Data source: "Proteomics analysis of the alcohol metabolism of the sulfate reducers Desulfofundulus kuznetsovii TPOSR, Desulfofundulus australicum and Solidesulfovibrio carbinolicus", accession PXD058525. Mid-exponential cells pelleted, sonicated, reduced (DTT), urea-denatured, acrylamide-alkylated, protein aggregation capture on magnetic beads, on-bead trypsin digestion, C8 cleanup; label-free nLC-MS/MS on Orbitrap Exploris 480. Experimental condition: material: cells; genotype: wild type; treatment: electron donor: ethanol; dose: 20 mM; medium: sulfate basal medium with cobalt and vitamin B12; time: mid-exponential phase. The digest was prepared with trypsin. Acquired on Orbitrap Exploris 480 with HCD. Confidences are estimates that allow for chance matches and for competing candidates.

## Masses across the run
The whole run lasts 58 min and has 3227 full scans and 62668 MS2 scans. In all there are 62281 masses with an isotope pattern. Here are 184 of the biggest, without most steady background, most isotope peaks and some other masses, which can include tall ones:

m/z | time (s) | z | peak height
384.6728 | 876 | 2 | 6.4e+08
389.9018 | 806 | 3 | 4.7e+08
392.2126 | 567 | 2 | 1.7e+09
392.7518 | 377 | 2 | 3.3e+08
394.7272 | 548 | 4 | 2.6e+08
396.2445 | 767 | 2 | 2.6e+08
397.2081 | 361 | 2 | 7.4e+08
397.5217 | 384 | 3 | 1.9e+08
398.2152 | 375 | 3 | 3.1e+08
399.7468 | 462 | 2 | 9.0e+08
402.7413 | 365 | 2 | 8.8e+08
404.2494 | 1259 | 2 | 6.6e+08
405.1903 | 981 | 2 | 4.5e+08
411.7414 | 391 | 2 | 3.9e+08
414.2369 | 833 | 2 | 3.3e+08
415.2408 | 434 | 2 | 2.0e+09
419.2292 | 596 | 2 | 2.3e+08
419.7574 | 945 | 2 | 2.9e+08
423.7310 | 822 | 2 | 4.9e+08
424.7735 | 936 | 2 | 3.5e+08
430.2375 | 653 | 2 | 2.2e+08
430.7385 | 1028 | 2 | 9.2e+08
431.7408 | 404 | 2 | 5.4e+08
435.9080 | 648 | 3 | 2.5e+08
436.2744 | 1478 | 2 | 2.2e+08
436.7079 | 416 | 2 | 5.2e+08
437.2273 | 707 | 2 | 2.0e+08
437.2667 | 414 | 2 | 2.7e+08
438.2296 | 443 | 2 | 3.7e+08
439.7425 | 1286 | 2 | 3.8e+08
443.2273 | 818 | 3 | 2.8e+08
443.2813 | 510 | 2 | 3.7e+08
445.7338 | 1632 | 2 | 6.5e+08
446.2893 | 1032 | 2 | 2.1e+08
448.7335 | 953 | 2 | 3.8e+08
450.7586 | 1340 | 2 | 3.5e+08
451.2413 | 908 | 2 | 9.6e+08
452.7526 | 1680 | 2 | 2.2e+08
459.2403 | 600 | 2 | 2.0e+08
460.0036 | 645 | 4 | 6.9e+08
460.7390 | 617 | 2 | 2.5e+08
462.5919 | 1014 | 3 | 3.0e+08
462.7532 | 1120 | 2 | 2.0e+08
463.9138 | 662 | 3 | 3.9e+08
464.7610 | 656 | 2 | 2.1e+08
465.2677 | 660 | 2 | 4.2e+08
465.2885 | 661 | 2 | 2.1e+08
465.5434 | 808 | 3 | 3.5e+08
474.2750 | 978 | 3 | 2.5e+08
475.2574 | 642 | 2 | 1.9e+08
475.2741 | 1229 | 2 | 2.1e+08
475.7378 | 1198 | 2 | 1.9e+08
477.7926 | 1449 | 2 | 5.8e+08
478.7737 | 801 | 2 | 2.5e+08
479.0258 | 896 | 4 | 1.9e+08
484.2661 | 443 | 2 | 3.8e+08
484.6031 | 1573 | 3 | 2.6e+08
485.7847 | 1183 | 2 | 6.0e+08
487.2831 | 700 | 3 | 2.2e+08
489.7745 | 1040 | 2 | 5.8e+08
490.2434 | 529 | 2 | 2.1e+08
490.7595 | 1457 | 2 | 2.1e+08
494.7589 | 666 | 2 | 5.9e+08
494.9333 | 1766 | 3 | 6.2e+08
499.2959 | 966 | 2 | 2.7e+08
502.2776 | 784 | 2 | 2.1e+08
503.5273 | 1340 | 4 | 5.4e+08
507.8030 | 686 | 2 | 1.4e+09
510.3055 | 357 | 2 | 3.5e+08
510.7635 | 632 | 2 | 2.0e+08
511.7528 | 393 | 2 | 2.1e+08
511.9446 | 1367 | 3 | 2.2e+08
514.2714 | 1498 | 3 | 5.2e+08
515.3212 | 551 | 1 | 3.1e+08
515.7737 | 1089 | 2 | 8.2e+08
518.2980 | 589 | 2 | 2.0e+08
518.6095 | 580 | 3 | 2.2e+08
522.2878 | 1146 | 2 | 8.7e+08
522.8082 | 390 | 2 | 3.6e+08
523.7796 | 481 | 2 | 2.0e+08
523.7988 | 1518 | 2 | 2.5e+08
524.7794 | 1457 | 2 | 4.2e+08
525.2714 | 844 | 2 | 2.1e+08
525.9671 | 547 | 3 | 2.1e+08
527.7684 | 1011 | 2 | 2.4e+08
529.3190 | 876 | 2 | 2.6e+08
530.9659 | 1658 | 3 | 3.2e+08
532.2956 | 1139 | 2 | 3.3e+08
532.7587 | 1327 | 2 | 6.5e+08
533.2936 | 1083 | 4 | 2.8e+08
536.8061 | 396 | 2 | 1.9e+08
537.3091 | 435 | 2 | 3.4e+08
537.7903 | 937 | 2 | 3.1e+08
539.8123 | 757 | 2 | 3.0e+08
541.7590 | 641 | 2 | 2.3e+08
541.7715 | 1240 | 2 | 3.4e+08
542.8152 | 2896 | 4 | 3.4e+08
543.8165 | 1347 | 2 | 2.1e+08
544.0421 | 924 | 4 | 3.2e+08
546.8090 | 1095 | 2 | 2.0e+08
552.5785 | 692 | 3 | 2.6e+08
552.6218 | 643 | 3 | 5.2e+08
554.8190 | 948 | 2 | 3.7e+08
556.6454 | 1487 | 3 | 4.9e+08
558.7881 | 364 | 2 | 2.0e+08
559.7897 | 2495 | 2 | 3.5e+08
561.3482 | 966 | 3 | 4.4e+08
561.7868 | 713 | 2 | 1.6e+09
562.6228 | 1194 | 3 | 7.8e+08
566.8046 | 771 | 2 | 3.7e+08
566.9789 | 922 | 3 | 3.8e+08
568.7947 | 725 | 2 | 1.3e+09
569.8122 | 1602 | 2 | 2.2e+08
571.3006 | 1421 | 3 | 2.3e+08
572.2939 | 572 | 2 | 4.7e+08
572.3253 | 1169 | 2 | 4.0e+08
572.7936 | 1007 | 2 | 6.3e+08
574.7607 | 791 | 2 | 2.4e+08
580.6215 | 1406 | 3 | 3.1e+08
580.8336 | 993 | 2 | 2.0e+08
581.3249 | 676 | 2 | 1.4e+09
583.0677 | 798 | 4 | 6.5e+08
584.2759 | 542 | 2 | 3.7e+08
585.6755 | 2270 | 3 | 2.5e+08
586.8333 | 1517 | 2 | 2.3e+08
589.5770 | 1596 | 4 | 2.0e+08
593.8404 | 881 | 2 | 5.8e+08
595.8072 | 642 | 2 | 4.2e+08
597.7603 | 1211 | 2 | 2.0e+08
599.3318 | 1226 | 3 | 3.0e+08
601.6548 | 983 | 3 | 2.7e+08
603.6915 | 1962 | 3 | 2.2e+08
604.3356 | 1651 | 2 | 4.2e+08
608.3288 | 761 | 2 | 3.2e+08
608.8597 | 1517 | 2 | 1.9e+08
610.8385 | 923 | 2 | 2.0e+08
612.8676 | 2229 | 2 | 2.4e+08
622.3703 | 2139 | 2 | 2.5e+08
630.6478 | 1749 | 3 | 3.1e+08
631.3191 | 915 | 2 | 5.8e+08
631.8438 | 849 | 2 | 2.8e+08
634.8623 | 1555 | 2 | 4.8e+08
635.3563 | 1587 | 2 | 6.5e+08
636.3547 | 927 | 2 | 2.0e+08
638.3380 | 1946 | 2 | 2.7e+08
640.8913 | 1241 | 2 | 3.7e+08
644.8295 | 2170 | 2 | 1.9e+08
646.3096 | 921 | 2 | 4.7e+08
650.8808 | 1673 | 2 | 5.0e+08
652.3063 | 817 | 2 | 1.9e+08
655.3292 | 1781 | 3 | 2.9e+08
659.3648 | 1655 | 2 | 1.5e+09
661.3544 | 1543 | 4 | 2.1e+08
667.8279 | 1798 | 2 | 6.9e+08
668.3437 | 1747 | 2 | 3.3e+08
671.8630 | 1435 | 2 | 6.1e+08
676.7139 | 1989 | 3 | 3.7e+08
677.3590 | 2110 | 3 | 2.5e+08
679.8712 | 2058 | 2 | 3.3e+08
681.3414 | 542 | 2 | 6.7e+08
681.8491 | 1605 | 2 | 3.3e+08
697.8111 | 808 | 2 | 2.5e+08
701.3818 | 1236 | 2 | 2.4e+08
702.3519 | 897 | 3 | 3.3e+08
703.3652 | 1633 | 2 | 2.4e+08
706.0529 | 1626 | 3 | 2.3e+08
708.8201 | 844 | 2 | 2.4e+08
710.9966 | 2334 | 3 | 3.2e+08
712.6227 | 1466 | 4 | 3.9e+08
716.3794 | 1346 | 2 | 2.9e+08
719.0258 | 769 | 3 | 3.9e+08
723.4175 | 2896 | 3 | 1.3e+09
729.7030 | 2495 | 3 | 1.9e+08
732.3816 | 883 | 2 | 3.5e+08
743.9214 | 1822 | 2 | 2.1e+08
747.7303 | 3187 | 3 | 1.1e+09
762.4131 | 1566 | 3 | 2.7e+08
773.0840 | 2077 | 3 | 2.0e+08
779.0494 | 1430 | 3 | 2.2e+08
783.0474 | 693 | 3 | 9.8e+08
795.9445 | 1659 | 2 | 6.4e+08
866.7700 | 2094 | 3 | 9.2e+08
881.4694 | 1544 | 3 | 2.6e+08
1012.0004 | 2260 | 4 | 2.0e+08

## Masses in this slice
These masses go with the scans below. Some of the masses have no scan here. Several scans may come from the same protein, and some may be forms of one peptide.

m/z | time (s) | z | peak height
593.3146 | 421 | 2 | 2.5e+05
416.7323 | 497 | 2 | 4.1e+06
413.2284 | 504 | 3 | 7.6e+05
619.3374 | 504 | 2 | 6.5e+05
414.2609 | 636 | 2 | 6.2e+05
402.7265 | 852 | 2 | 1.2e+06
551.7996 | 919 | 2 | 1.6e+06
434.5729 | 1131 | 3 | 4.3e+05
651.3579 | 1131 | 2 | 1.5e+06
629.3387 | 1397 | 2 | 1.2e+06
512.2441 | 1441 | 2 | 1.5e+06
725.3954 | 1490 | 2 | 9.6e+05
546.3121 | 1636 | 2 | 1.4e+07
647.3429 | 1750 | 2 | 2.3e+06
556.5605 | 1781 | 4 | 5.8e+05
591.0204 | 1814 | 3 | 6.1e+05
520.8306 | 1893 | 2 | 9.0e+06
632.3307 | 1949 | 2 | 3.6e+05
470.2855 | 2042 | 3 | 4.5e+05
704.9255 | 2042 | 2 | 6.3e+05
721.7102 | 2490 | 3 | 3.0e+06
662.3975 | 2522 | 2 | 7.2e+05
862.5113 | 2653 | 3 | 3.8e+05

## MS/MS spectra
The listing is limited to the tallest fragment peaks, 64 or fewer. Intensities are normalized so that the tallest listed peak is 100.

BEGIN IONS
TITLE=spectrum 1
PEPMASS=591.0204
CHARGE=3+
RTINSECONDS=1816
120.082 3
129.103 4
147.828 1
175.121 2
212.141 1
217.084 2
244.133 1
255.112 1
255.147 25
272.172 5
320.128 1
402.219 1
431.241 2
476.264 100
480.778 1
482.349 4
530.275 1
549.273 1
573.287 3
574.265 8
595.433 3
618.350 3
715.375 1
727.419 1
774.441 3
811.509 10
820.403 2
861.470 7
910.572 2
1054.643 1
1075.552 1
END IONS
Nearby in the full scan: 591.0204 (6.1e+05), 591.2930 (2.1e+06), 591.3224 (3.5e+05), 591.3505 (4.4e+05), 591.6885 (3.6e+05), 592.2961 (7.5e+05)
Top candidate: RLVLLTDVSGVLDKDK
Estimated confidence: 0.99
From: Acetylglutamate kinase (argB, A0A4P6HKF0, Solidesulfovibrio carbinolicus)
Peak labels: y1-H2O 129.103; y2-H2O 244.133; y8++ 431.241; y9++ 480.778; b4 482.349; b5 595.433; y5 618.350; y7 774.441; b7 811.509; y8 861.470; b8 910.572; b10 1054.643

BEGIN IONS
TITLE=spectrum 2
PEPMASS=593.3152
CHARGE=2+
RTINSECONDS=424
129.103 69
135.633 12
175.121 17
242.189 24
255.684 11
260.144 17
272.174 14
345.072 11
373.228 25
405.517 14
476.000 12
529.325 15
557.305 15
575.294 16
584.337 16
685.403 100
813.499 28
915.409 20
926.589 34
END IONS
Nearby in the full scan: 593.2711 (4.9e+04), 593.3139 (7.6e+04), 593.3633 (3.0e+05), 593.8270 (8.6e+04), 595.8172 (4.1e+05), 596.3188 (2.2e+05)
Top candidate: unassigned

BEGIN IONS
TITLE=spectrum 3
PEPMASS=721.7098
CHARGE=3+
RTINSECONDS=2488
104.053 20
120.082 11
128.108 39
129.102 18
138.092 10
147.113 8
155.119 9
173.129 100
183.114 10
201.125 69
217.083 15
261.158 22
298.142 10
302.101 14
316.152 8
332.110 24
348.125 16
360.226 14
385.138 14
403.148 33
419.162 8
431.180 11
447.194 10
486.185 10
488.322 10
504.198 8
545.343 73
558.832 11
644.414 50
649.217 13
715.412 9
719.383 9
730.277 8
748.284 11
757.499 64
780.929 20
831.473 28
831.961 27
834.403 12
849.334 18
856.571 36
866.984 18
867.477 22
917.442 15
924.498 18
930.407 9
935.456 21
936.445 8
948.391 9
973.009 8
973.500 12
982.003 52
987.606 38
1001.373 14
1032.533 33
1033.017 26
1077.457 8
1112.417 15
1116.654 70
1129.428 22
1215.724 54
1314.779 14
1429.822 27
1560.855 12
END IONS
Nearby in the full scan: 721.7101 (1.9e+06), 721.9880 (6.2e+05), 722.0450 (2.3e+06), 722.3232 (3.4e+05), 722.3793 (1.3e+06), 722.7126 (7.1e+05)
Top candidate: VTDDATMDVVEMVLVGKVNK
Estimated confidence: 0.99
From: Acetylglutamate kinase (argB, A0A4P6HKF0, Solidesulfovibrio carbinolicus)
Peak labels: M immonium 104.053; y1-H2O 129.102; y1 147.113; a2 173.129; b2-H2O 183.114; b2 201.125; internal TD 217.083; y2 261.158; b3-H2O 298.142; internal DDA 302.101; b3 316.152; internal TDD 332.110; internal TMD 348.125; y3 360.226; internal TDDA 403.148; internal DATM 419.162; b4 431.180; internal TMDV 447.194; y4 488.322; y5 545.343; y10++ 558.832; y6 644.414; y13++ 715.412; y7 757.499; y14++ 780.929; b8 849.334; y8 856.571; y16++ 866.984; y17++ 924.498; b9 948.391; y18-H2O++ 973.009; y18-NH3++ 973.500; y18++ 982.003; y9 987.606; y19++ 1032.533; y10 1116.654; y11 1215.724; y12 1314.779; y13 1429.822; y14 1560.855

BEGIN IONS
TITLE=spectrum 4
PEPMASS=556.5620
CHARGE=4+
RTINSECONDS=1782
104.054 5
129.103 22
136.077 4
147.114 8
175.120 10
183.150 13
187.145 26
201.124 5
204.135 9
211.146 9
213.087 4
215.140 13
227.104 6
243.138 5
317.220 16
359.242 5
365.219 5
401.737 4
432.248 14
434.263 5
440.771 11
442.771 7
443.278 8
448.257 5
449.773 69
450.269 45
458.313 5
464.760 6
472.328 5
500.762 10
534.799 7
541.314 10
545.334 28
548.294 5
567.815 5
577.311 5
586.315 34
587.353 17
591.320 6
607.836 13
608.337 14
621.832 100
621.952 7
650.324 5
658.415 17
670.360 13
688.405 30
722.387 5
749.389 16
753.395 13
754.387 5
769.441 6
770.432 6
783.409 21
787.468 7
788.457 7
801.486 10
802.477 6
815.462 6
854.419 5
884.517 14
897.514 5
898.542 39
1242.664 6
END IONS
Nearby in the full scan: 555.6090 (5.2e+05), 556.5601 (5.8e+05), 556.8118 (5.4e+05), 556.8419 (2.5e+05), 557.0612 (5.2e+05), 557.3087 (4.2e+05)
Top candidate: KLEMVLERGDAPPEIIDLGK
Estimated confidence: 0.99
From: Acetylglutamate kinase (argB, A0A4P6HKF0, Solidesulfovibrio carbinolicus)
Peak labels: M immonium 104.054; y1-H2O 129.103; y1 147.114; y2 204.135; y3 317.220; y4 432.248; y5 545.334; b10-H2O++ 577.311; b10++ 586.315; b11++ 621.832; y6 658.415; b12++ 670.360; y7-NH3 770.432; b14++ 783.409; y7 787.468; y8 884.517; b11 1242.664
Another precursor seems to contribute: TLPLTDIAIR, charge 2, m/z 556.84; its peaks: y1 175.120; b2 215.140; y3 359.242; y4 472.328; y5 587.353; y6 688.405; y7 801.486; y8 898.542

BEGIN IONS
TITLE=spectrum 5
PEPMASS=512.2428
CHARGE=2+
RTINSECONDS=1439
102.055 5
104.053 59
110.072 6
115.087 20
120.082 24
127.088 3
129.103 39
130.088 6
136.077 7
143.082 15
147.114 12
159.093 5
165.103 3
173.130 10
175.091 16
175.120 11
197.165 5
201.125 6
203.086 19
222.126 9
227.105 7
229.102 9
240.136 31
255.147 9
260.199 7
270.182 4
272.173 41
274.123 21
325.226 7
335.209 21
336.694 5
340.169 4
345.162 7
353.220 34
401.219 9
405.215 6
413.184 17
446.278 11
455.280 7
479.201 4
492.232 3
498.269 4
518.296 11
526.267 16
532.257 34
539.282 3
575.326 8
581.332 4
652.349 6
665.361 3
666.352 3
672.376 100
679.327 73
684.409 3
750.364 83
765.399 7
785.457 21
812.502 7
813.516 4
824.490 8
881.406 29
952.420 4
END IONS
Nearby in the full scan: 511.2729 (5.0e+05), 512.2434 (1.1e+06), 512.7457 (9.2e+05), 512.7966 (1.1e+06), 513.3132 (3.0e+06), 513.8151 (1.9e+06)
Top candidate: AAMAFMEPR
Estimated confidence: 0.99
From: IclR family transcriptional regulator (C3Y92_17505, A0A4V0YR86, Solidesulfovibrio carbinolicus)
Peak labels: E immonium 102.055; M immonium 104.053; a2 115.087; F immonium 120.082; b2 143.082; internal AM-CO 175.091; y1 175.120; internal AM 203.086; internal EP 227.105; y2-NH3 255.147; y2 272.173; b3 274.123; y5++ 340.169; b4 345.162; y3 401.219; internal AFME 479.201; b5 492.232; y4 532.257; y5 679.327; y6 750.364; y7 881.406

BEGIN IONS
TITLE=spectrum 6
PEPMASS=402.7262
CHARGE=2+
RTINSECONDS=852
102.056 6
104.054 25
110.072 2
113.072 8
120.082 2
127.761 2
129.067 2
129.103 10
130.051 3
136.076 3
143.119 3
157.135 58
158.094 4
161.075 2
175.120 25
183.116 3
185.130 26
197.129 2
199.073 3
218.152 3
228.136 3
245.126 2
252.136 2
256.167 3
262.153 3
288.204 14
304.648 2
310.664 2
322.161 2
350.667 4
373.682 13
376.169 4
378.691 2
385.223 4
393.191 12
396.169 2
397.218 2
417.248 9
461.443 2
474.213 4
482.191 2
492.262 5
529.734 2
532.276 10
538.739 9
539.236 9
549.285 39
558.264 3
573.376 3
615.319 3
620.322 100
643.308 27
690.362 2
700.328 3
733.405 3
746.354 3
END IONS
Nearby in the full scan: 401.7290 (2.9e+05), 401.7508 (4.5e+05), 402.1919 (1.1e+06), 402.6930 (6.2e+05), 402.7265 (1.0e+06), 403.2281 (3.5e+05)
Top candidate: ALAGVMSR
Estimated confidence: 0.99
From: IclR family transcriptional regulator (C3Y92_17505, A0A4V0YR86, Solidesulfovibrio carbinolicus)
Peak labels: M immonium 104.054; internal AG 129.067; a2 157.135; y1-NH3 158.094; y1 175.120; b2 185.130; internal AGV 228.136; y2-NH3 245.126; b3 256.167; y2 262.153; y6++ 310.664; y3-NH3 376.169; y3 393.191; y4 492.262; y5 549.285; y6 620.322; y7 733.405

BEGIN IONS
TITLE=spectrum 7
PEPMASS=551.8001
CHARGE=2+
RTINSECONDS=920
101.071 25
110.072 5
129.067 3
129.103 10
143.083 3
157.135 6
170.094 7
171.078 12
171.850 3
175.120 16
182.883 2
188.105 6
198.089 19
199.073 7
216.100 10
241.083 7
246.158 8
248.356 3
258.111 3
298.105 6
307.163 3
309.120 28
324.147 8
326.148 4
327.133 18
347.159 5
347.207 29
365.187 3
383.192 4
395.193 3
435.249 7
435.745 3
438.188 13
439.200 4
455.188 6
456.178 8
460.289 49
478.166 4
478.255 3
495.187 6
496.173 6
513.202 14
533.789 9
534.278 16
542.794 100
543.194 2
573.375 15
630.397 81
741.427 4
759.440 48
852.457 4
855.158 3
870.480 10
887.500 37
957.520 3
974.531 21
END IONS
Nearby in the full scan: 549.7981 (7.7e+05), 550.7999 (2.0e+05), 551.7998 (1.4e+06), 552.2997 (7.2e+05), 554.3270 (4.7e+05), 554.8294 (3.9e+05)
Top candidate: QSQEGLLTAR
Estimated confidence: 0.99
From: Glycosyl transferase (C3Y92_09860, A0A4P6HK44, Solidesulfovibrio carbinolicus)
Peak labels: a1 101.071; y1 175.120; a2 188.105; b2-H2O 198.089; b2-NH3 199.073; b2 216.100; y2 246.158; internal QE 258.111; b3-H2O 326.148; b3-NH3 327.133; y3 347.207; y8-H2O++ 435.249; y8-NH3++ 435.745; b4-H2O 455.188; b4-NH3 456.178; y4 460.289; b5-NH3 513.202; prec-H2O++ 542.794; y5 573.375; y6 630.397; y7-H2O 741.427; y7 759.440; y8-NH3 870.480; y8 887.500; y9 974.531

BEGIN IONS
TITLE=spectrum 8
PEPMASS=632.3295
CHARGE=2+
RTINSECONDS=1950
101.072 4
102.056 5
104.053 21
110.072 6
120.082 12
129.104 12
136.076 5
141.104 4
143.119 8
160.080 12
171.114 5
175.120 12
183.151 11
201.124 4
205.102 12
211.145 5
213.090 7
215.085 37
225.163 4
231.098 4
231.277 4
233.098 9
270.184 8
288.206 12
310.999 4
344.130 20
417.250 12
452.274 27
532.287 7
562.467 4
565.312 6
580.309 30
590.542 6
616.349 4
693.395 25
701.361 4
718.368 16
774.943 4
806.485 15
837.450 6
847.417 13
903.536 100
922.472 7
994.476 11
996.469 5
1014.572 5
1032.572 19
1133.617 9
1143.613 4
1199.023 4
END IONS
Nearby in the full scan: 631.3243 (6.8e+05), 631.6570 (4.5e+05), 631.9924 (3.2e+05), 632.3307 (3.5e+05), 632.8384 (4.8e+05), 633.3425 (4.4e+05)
Top candidate: GLVFEWTANAR
Estimated confidence: 0.99
From: B12-binding domain-containing radical SAM protein (C3Y92_18895, A0A4P6HPH0, Solidesulfovibrio carbinolicus)
Peak labels: E immonium 102.056; F immonium 120.082; a2 143.119; b2 171.114; y1 175.120; b3 270.184; b4 417.250; y5 532.287; y6 718.368; y7 847.417; y8 994.476

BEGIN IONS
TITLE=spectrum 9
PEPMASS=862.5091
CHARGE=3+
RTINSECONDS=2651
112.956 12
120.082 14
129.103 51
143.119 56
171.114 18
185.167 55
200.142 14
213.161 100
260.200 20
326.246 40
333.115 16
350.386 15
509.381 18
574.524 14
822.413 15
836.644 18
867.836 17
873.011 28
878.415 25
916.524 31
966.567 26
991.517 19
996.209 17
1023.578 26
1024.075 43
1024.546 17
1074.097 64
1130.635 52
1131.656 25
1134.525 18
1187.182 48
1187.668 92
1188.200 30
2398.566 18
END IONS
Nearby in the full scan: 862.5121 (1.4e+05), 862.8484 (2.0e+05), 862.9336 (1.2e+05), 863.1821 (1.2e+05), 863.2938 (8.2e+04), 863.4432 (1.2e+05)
Top candidate: LVLLTDVSGVLDKDKTLISSLDIK
Estimated confidence: 0.90
From: Acetylglutamate kinase (argB, A0A4P6HKF0, Solidesulfovibrio carbinolicus)
Peak labels: y1-H2O 129.103; a2 185.167; b2 213.161; y2 260.200; b3 326.246; y16++ 873.011; y17++ 916.524; y19++ 1023.578; y19++ iso1 1024.075; y20++ 1074.097; y21++ 1130.635; y22++ 1187.182

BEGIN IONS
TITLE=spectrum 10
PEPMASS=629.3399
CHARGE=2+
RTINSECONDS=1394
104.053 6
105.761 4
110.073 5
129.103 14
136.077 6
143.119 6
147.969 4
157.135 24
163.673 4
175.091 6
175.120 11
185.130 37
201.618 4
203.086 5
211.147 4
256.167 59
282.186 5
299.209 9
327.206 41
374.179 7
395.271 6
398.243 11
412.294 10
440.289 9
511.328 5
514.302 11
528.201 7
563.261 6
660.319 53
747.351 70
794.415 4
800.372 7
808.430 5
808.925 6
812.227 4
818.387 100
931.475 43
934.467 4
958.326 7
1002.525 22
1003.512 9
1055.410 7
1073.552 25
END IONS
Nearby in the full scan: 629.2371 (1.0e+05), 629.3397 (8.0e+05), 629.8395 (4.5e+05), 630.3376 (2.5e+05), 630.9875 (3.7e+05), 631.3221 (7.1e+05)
Top candidate: ALAALASPGEMAR
Estimated confidence: 0.99
From: B12-binding domain-containing radical SAM protein (C3Y92_18895, A0A4P6HPH0, Solidesulfovibrio carbinolicus)
Peak labels: M immonium 104.053; a2 157.135; internal MA-CO 175.091; y1 175.120; b2 185.130; internal MA 203.086; b3 256.167; a4 299.209; b4 327.206; y7++ 374.179; a5 412.294; b5 440.289; b6 511.328; y5 563.261; y6 660.319; y7 747.351; y8-H2O 800.372; y8 818.387; y9 931.475; y11 1073.552

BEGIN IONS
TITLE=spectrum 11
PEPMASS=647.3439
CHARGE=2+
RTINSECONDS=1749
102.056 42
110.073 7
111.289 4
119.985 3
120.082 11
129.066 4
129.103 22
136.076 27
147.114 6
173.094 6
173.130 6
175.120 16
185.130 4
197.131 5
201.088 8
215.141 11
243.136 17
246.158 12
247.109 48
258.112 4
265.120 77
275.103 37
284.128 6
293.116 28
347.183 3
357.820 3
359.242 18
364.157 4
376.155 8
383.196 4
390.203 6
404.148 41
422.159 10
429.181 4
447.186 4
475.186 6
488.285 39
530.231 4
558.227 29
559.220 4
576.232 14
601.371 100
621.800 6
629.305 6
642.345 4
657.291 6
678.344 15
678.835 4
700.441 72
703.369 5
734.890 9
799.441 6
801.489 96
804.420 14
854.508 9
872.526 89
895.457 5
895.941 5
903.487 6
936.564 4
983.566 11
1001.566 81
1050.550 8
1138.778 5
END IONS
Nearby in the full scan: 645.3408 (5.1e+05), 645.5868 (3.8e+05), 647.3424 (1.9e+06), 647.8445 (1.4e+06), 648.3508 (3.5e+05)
Top candidate: EYEATVLELAR
Estimated confidence: 0.99
From: B12-binding domain-containing radical SAM protein (C3Y92_18895, A0A4P6HPH0, Solidesulfovibrio carbinolicus)
Peak labels: a1 102.056; Y immonium 136.076; internal AT 173.094; y1 175.120; internal LA 185.130; internal EA 201.088; internal LE-CO 215.141; internal LE 243.136; y2 246.158; a2 265.120; b2-H2O 275.103; b2 293.116; y3 359.242; b3-H2O 404.148; b3 422.159; b4-H2O 475.186; y4 488.285; b5-H2O 576.232; y5 601.371; y6 700.441; y7 801.489; y8-H2O 854.508; y8 872.526; y9-H2O 983.566; y9 1001.566

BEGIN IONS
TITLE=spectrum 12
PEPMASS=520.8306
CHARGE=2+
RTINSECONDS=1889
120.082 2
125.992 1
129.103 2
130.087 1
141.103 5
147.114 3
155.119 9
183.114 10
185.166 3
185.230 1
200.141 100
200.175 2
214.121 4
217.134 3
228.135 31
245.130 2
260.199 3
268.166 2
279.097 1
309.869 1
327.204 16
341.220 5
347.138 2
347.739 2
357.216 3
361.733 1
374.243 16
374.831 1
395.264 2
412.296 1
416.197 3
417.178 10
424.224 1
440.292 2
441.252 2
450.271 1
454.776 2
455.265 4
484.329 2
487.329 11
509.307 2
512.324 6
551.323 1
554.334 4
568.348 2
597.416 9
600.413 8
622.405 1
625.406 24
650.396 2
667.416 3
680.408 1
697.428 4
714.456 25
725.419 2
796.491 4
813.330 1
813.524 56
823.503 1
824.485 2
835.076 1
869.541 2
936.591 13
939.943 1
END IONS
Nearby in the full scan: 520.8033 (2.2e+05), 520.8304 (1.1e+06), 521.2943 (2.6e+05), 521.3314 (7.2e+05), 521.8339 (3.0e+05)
Top candidate: NIVNLINLK
Estimated confidence: 0.99
From: Acetylglutamate kinase (argB, A0A4P6HKF0, Solidesulfovibrio carbinolicus)
Peak labels: y1-H2O 129.103; y1-NH3 130.087; y1 147.114; a2 200.141; internal VN 214.121; b2 228.135; y2 260.199; b3 327.204; internal NLI 341.220; y3-NH3 357.216; y3 374.243; b4-NH3 424.224; internal IVNL 440.292; b4 441.252; internal NLIN 455.265; y4 487.329; prec-NH3++ 512.324; b5 554.334; y5 600.413; b6-NH3 650.396; b6 667.416; y6-NH3 697.428; y6 714.456; y7-NH3 796.491; y7 813.524

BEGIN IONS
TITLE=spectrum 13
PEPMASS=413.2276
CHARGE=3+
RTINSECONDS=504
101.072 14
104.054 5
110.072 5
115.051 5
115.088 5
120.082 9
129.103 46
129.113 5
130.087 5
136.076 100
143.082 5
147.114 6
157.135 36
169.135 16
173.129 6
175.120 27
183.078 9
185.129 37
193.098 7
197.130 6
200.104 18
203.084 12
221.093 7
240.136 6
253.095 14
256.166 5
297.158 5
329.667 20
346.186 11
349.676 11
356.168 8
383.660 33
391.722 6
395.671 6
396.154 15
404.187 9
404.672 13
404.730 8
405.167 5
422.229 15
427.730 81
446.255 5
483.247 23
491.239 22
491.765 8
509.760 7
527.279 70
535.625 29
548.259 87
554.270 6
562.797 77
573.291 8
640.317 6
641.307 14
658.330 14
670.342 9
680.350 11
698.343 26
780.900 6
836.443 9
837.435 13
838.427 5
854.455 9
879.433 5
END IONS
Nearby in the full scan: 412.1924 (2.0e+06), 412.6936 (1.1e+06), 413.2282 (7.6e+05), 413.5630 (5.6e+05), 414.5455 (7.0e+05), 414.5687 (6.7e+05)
Top candidate: LAAQPVPDRDR
Estimated confidence: 0.99
From: Glycosyl transferase (C3Y92_09860, A0A4P6HK44, Solidesulfovibrio carbinolicus)
Peak labels: Q immonium 101.072; internal AA-CO 115.088; R immonium 129.113; internal AA 143.082; a2 157.135; internal PV-CO 169.135; y1 175.120; b2 185.129; internal PV 197.130; internal AQ 200.104; b3 256.166; internal AQP 297.158; y5++ 329.667; y7++ 427.730; y3 446.255; y8-NH3++ 483.247; y8++ 491.765; y9++ 527.279; y10++ 562.797; y5-H2O 640.317; y5-NH3 641.307; y5 658.330; y7-H2O 836.443; y7-NH3 837.435; y7 854.455

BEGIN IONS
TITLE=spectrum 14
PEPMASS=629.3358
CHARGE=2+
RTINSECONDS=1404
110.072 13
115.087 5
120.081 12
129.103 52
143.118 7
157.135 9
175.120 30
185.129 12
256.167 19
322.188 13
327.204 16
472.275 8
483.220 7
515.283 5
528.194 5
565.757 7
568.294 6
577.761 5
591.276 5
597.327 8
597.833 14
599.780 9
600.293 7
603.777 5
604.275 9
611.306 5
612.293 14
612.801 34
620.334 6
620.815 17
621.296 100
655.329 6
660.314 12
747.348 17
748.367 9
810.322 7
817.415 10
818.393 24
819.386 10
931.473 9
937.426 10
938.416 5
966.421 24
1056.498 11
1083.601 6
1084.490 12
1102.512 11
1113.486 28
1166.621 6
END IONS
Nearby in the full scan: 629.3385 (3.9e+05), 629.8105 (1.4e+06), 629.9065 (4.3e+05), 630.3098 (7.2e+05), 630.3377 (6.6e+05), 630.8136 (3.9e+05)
The same precursor as scan 10 and at about the same time. Shared peaks include that scan's b2, b3, b4, y1, y6, y7, y8 and y9.
Top candidate: ALAALASPGEMAR
Estimated confidence: 0.99
From: B12-binding domain-containing radical SAM protein (C3Y92_18895, A0A4P6HPH0, Solidesulfovibrio carbinolicus)
Peak labels: a2 157.135; y1 175.120; b2 185.129; b3 256.167; b4 327.204; prec-H2O++ 620.334; y6 660.314; y7 747.348; y8 818.393; y9 931.473

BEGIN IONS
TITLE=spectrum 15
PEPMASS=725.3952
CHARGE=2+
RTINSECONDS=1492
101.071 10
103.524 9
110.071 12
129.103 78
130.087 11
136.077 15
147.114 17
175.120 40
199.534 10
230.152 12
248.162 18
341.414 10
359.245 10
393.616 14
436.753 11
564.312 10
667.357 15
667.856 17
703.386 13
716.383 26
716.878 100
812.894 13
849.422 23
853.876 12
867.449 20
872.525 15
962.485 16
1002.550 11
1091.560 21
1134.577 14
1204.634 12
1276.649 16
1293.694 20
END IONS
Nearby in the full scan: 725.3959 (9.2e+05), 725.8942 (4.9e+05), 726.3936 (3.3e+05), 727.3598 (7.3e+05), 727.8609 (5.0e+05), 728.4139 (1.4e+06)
Compared with scan 11, the neutral mass is about 156.10 Da heavier. Shared peaks include scan 11's y1, y3 and y8.
Top candidate: REYEATVLELAR
Estimated confidence: 0.95
From: B12-binding domain-containing radical SAM protein (C3Y92_18895, A0A4P6HPH0, Solidesulfovibrio carbinolicus)
Peak labels: Y immonium 136.077; y1 175.120; y3 359.245; prec-H2O++ 716.383; prec-NH3++ 716.878; b7 849.422; y8 872.525; b8 962.485; b9 1091.560; b10 1204.634; y11-NH3 1276.649; y11 1293.694

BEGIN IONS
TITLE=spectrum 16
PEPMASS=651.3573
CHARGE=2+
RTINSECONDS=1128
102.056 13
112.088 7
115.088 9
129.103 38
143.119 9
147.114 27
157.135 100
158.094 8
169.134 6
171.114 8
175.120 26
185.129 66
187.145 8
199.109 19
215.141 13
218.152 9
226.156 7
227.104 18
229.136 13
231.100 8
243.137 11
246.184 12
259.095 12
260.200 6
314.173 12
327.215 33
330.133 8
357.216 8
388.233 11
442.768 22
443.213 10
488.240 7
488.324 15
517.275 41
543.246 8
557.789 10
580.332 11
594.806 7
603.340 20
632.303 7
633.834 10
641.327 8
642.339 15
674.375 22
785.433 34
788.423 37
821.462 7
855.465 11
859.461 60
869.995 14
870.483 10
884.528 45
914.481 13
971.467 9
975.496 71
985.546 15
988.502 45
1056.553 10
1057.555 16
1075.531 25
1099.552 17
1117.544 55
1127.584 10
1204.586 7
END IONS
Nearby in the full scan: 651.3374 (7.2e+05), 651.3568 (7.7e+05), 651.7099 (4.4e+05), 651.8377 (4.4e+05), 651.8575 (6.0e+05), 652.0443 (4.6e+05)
Top candidate: GLRPFVDEAAAR
Estimated confidence: 0.99
From: IclR family transcriptional regulator (C3Y92_17505, A0A4V0YR86, Solidesulfovibrio carbinolicus)
Peak labels: E immonium 102.056; R-NH3 immonium 112.088; a2 143.119; y1-NH3 158.094; b2 171.114; y1 175.120; b3 327.215; y4 388.233; y5 517.275; y10-NH3++ 557.789; y6 632.303; b7 785.433; b8 914.481; y9 975.496; b10 1056.553; b11 1127.584

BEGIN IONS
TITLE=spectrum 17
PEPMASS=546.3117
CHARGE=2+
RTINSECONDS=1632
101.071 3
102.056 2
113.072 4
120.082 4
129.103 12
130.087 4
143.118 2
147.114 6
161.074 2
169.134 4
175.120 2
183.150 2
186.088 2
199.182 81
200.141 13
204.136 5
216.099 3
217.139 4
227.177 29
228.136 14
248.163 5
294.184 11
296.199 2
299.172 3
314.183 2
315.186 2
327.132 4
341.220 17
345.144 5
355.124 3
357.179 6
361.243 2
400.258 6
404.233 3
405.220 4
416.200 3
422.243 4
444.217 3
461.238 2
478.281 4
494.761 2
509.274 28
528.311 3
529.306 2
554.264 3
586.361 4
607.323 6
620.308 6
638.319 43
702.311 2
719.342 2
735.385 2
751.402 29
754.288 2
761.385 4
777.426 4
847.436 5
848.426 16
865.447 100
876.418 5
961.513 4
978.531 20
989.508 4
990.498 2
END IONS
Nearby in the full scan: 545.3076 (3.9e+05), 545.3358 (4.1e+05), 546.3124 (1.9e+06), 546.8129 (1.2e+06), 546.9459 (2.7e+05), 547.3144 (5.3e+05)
Top candidate: LLNIESQFK
Estimated confidence: 0.99
From: Acetylglutamate kinase (argB, A0A4P6HKF0, Solidesulfovibrio carbinolicus)
Peak labels: Q immonium 101.071; E immonium 102.056; F immonium 120.082; y1-H2O 129.103; y1-NH3 130.087; y1 147.114; a2 199.182; internal LN-CO 200.141; internal SQ 216.099; b2 227.177; internal LN 228.136; y2 294.184; internal ESQ-H2O 327.132; b3 341.220; internal ESQ 345.144; internal NIE 357.179; y3-H2O 404.233; y3-NH3 405.220; y3 422.243; y4 509.274; y5-H2O 620.308; y5 638.319; y6 751.402; y7-H2O 847.436; y7-NH3 848.426; y7 865.447; y8-NH3 961.513; y8 978.531

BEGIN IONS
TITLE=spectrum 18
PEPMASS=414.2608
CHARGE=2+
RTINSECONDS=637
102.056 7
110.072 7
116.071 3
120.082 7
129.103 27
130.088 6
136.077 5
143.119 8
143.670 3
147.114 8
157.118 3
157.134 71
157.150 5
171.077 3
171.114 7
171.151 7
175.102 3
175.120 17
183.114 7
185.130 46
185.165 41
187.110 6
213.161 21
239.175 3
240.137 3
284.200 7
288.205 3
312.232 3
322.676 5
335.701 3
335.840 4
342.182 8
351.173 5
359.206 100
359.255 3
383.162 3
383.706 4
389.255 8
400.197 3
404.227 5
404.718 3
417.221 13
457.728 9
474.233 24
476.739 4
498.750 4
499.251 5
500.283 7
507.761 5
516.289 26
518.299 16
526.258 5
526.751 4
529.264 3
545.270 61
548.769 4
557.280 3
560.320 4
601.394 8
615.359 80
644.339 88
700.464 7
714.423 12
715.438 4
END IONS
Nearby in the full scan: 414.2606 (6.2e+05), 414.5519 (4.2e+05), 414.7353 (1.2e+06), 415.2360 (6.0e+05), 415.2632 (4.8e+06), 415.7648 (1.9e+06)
Top candidate: LVVVQNR
Estimated confidence: 0.95
From: RecC C-terminal domain-containing protein (C3Y92_08560, A0A4P6HJJ4, Solidesulfovibrio carbinolicus)
Peak labels: y1 175.120; a2 185.165; b2 213.161; b3 312.232; y3-NH3 400.197; y3 417.221; y4 516.289; y5 615.359; y6 714.423

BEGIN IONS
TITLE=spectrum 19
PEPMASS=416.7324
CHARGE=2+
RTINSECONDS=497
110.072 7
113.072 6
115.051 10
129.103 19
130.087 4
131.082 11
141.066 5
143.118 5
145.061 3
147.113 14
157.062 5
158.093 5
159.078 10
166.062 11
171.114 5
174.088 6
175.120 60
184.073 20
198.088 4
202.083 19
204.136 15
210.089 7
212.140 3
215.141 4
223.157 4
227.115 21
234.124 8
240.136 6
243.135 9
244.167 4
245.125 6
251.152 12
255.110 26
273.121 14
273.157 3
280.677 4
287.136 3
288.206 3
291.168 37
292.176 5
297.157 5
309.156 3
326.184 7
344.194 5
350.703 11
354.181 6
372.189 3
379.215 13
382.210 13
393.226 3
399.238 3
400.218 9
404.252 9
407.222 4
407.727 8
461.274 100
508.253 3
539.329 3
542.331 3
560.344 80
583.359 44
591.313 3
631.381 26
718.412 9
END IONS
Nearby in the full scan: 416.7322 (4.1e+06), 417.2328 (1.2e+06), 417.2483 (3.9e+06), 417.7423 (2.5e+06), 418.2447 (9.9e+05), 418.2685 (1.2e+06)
Top candidate: GGSAVGLSGK
Estimated confidence: 0.99
From: Acetylglutamate kinase (argB, A0A4P6HKF0, Solidesulfovibrio carbinolicus)
Peak labels: b2 115.051; y1-H2O 129.103; y1-NH3 130.087; internal SA-CO 131.082; internal SA-H2O 141.066; internal AV-CO 143.118; internal GS 145.061; y1 147.113; internal SA 159.078; internal AV 171.114; a3 174.088; b3-H2O 184.073; b3 202.083; y2 204.136; a4 245.125; b4-H2O 255.110; b4 273.121; y3-H2O 273.157; y6++ 280.677; y3 291.168; a5 344.194; y8-H2O++ 350.703; b5-H2O 354.181; b5 372.189; y9-H2O++ 379.215; y4 404.252; prec-H2O++ 407.727; y5 461.274; y6-H2O 542.331; y6 560.344; y7 631.381; y8 718.412

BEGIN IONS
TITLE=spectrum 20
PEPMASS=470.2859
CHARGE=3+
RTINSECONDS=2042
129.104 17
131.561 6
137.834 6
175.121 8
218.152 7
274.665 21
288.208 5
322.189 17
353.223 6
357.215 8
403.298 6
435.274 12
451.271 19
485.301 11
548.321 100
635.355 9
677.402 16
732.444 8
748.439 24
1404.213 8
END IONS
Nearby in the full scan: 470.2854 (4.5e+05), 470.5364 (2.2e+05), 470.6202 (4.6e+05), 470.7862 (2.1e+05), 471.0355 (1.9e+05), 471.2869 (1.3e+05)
Top candidate: AHLLLEALPYIR
Estimated confidence: 0.99
From: Acetylglutamate kinase (argB, A0A4P6HKF0, Solidesulfovibrio carbinolicus)
Peak labels: y1 175.121; y4++ 274.665; y2 288.208; b3 322.189; b4 435.274; y3 451.271; y4 548.321; b6 677.402; y6 732.444; b7 748.439

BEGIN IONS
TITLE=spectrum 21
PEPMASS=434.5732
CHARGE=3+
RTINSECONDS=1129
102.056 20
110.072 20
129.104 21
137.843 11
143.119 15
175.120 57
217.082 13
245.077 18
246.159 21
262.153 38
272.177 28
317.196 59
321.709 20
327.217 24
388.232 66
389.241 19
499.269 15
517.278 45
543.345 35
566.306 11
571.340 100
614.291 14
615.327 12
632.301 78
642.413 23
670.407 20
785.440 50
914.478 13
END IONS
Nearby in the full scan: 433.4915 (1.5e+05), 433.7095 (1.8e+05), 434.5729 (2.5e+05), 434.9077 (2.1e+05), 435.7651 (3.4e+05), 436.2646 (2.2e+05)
Same neutral mass as scan 16, at another charge and at about the same time. Shared peaks include scan 16's b3, b7, b8, y1, y4, y5 and y6.
Top candidate: GLRPFVDEAAAR
Estimated confidence: 0.99
From: IclR family transcriptional regulator (C3Y92_17505, A0A4V0YR86, Solidesulfovibrio carbinolicus)
Peak labels: E immonium 102.056; a2 143.119; y1 175.120; internal DE-CO 217.082; internal DE 245.077; y2 246.159; y3 317.196; b3 327.217; y4 388.232; y5-H2O 499.269; y5 517.278; a5 543.345; y10++ 566.306; b5 571.340; y6-H2O 614.291; y6 632.301; a6 642.413; b6 670.407; b7 785.440; b8 914.478

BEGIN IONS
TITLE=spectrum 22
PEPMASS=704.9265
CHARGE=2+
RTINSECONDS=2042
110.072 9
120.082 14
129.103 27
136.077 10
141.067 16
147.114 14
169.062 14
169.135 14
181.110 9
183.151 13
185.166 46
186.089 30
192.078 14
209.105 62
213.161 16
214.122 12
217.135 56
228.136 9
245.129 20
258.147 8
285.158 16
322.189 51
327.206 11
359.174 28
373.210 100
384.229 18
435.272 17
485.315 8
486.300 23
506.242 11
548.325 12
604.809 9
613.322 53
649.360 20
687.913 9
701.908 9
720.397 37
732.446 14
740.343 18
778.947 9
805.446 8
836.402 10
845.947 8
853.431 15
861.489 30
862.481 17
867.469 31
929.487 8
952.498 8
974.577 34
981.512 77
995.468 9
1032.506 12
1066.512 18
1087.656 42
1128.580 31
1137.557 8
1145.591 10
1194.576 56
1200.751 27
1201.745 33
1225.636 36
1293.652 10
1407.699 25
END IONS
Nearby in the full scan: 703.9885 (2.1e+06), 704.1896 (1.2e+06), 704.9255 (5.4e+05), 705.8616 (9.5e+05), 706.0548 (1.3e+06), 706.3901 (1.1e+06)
The same neutral mass as scan 20, in a different charge state and at about the same time. The peaks in common include scan 20's b3, b4, y4 and y6.
Top candidate: AHLLLEALPYIR
Estimated confidence: 0.99
From: Acetylglutamate kinase (argB, A0A4P6HKF0, Solidesulfovibrio carbinolicus)
Peak labels: H immonium 110.072; Y immonium 136.077; a2 181.110; b2 209.105; b3 322.189; b4 435.272; y4 548.325; y6 732.446; y7 861.489; y8 974.577; y9 1087.656; y10 1200.751; y10 iso1 1201.745
Another precursor seems to contribute: ANPFNFAYLPEK, charge 2, m/z 705.86; its peaks: y1 147.114; b2 186.089; y3 373.210; y5 649.360; y6 720.397; y7 867.469; y8 981.512; y9 1128.580; y10 1225.636

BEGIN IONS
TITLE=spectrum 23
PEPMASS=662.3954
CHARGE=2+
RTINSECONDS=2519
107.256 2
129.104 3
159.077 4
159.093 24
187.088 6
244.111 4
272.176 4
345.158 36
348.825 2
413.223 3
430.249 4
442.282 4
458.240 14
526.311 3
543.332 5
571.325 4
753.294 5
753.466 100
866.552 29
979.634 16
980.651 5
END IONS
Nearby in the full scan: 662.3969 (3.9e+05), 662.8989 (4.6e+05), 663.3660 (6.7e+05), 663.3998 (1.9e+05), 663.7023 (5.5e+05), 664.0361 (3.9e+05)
Top candidate: TGWLLPTLGLPR
Estimated confidence: 0.99
From: Glycosyl transferase (C3Y92_09860, A0A4P6HK44, Solidesulfovibrio carbinolicus)
Peak labels: b2 159.077; W immonium 159.093; internal GW 244.111; y2 272.176; b3 345.158; a4 430.249; y4 442.282; b4 458.240; a5 543.332; b5 571.325; y7 753.466; y8 866.552; y9 979.634

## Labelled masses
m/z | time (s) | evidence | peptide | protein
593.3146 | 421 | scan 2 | unknown | -
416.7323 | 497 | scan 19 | GGSAVGLSGK | argB
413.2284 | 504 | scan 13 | LAAQPVPDRDR | Glycosyl transferase (A0A4P6HK44)
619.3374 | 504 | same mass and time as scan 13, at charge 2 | LAAQPVPDRDR | Glycosyl transferase (A0A4P6HK44)
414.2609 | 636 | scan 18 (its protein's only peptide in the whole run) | LVVVQNR | RecC C-terminal domain-containing protein (A0A4P6HJJ4) (rests on one peptide)
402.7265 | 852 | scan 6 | ALAGVMSR | IclR family transcriptional regulator (A0A4V0YR86)
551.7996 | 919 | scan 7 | QSQEGLLTAR | Glycosyl transferase (A0A4P6HK44)
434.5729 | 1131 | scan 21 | GLRPFVDEAAAR | IclR family transcriptional regulator (A0A4V0YR86)
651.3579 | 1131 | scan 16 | GLRPFVDEAAAR | IclR family transcriptional regulator (A0A4V0YR86)
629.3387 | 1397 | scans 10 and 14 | ALAALASPGEMAR | B12-binding domain-containing radical SAM protein (A0A4P6HPH0)
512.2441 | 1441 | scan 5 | AAMAFMEPR | IclR family transcriptional regulator (A0A4V0YR86)
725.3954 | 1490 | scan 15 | REYEATVLELAR | B12-binding domain-containing radical SAM protein (A0A4P6HPH0)
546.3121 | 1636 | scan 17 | LLNIESQFK | argB
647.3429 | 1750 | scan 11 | EYEATVLELAR | B12-binding domain-containing radical SAM protein (A0A4P6HPH0)
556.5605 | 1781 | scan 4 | KLEMVLERGDAPPEIIDLGK | argB
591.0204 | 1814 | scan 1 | RLVLLTDVSGVLDKDK | argB
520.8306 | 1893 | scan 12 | NIVNLINLK | argB
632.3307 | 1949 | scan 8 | GLVFEWTANAR | B12-binding domain-containing radical SAM protein (A0A4P6HPH0)
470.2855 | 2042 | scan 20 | AHLLLEALPYIR | argB
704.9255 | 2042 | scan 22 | AHLLLEALPYIR | argB
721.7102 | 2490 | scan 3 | VTDDATMDVVEMVLVGKVNK | argB
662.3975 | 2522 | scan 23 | TGWLLPTLGLPR | Glycosyl transferase (A0A4P6HK44)
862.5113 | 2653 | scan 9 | LVLLTDVSGVLDKDKTLISSLDIK | argB

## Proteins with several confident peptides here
- Scans 1, 3, 4, 9, 12, 17, 19, 20 and 22: 8 peptides of Acetylglutamate kinase (argB, A0A4P6HKF0, Solidesulfovibrio carbinolicus). These scans cover residues 8-19, 74-82, 87-125, 134-153 and 208-232 of its 297 residues.
- Scans 5, 6, 16 and 21: 3 peptides of IclR family transcriptional regulator (C3Y92_17505, A0A4V0YR86, Solidesulfovibrio carbinolicus). These scans cover residues 88-99 and 145-161 of its 255 residues.
- Scans 7, 13 and 23: 3 peptides of Glycosyl transferase (C3Y92_09860, A0A4P6HK44, Solidesulfovibrio carbinolicus). These scans cover residues 53-62, 344-355 and 431-441 of its 554 residues.
- Scans 8, 10, 11, 14 and 15: 4 peptides of B12-binding domain-containing radical SAM protein (C3Y92_18895, A0A4P6HPH0, Solidesulfovibrio carbinolicus). These scans cover residues 133-144, 288-298 and 460-472 of its 490 residues.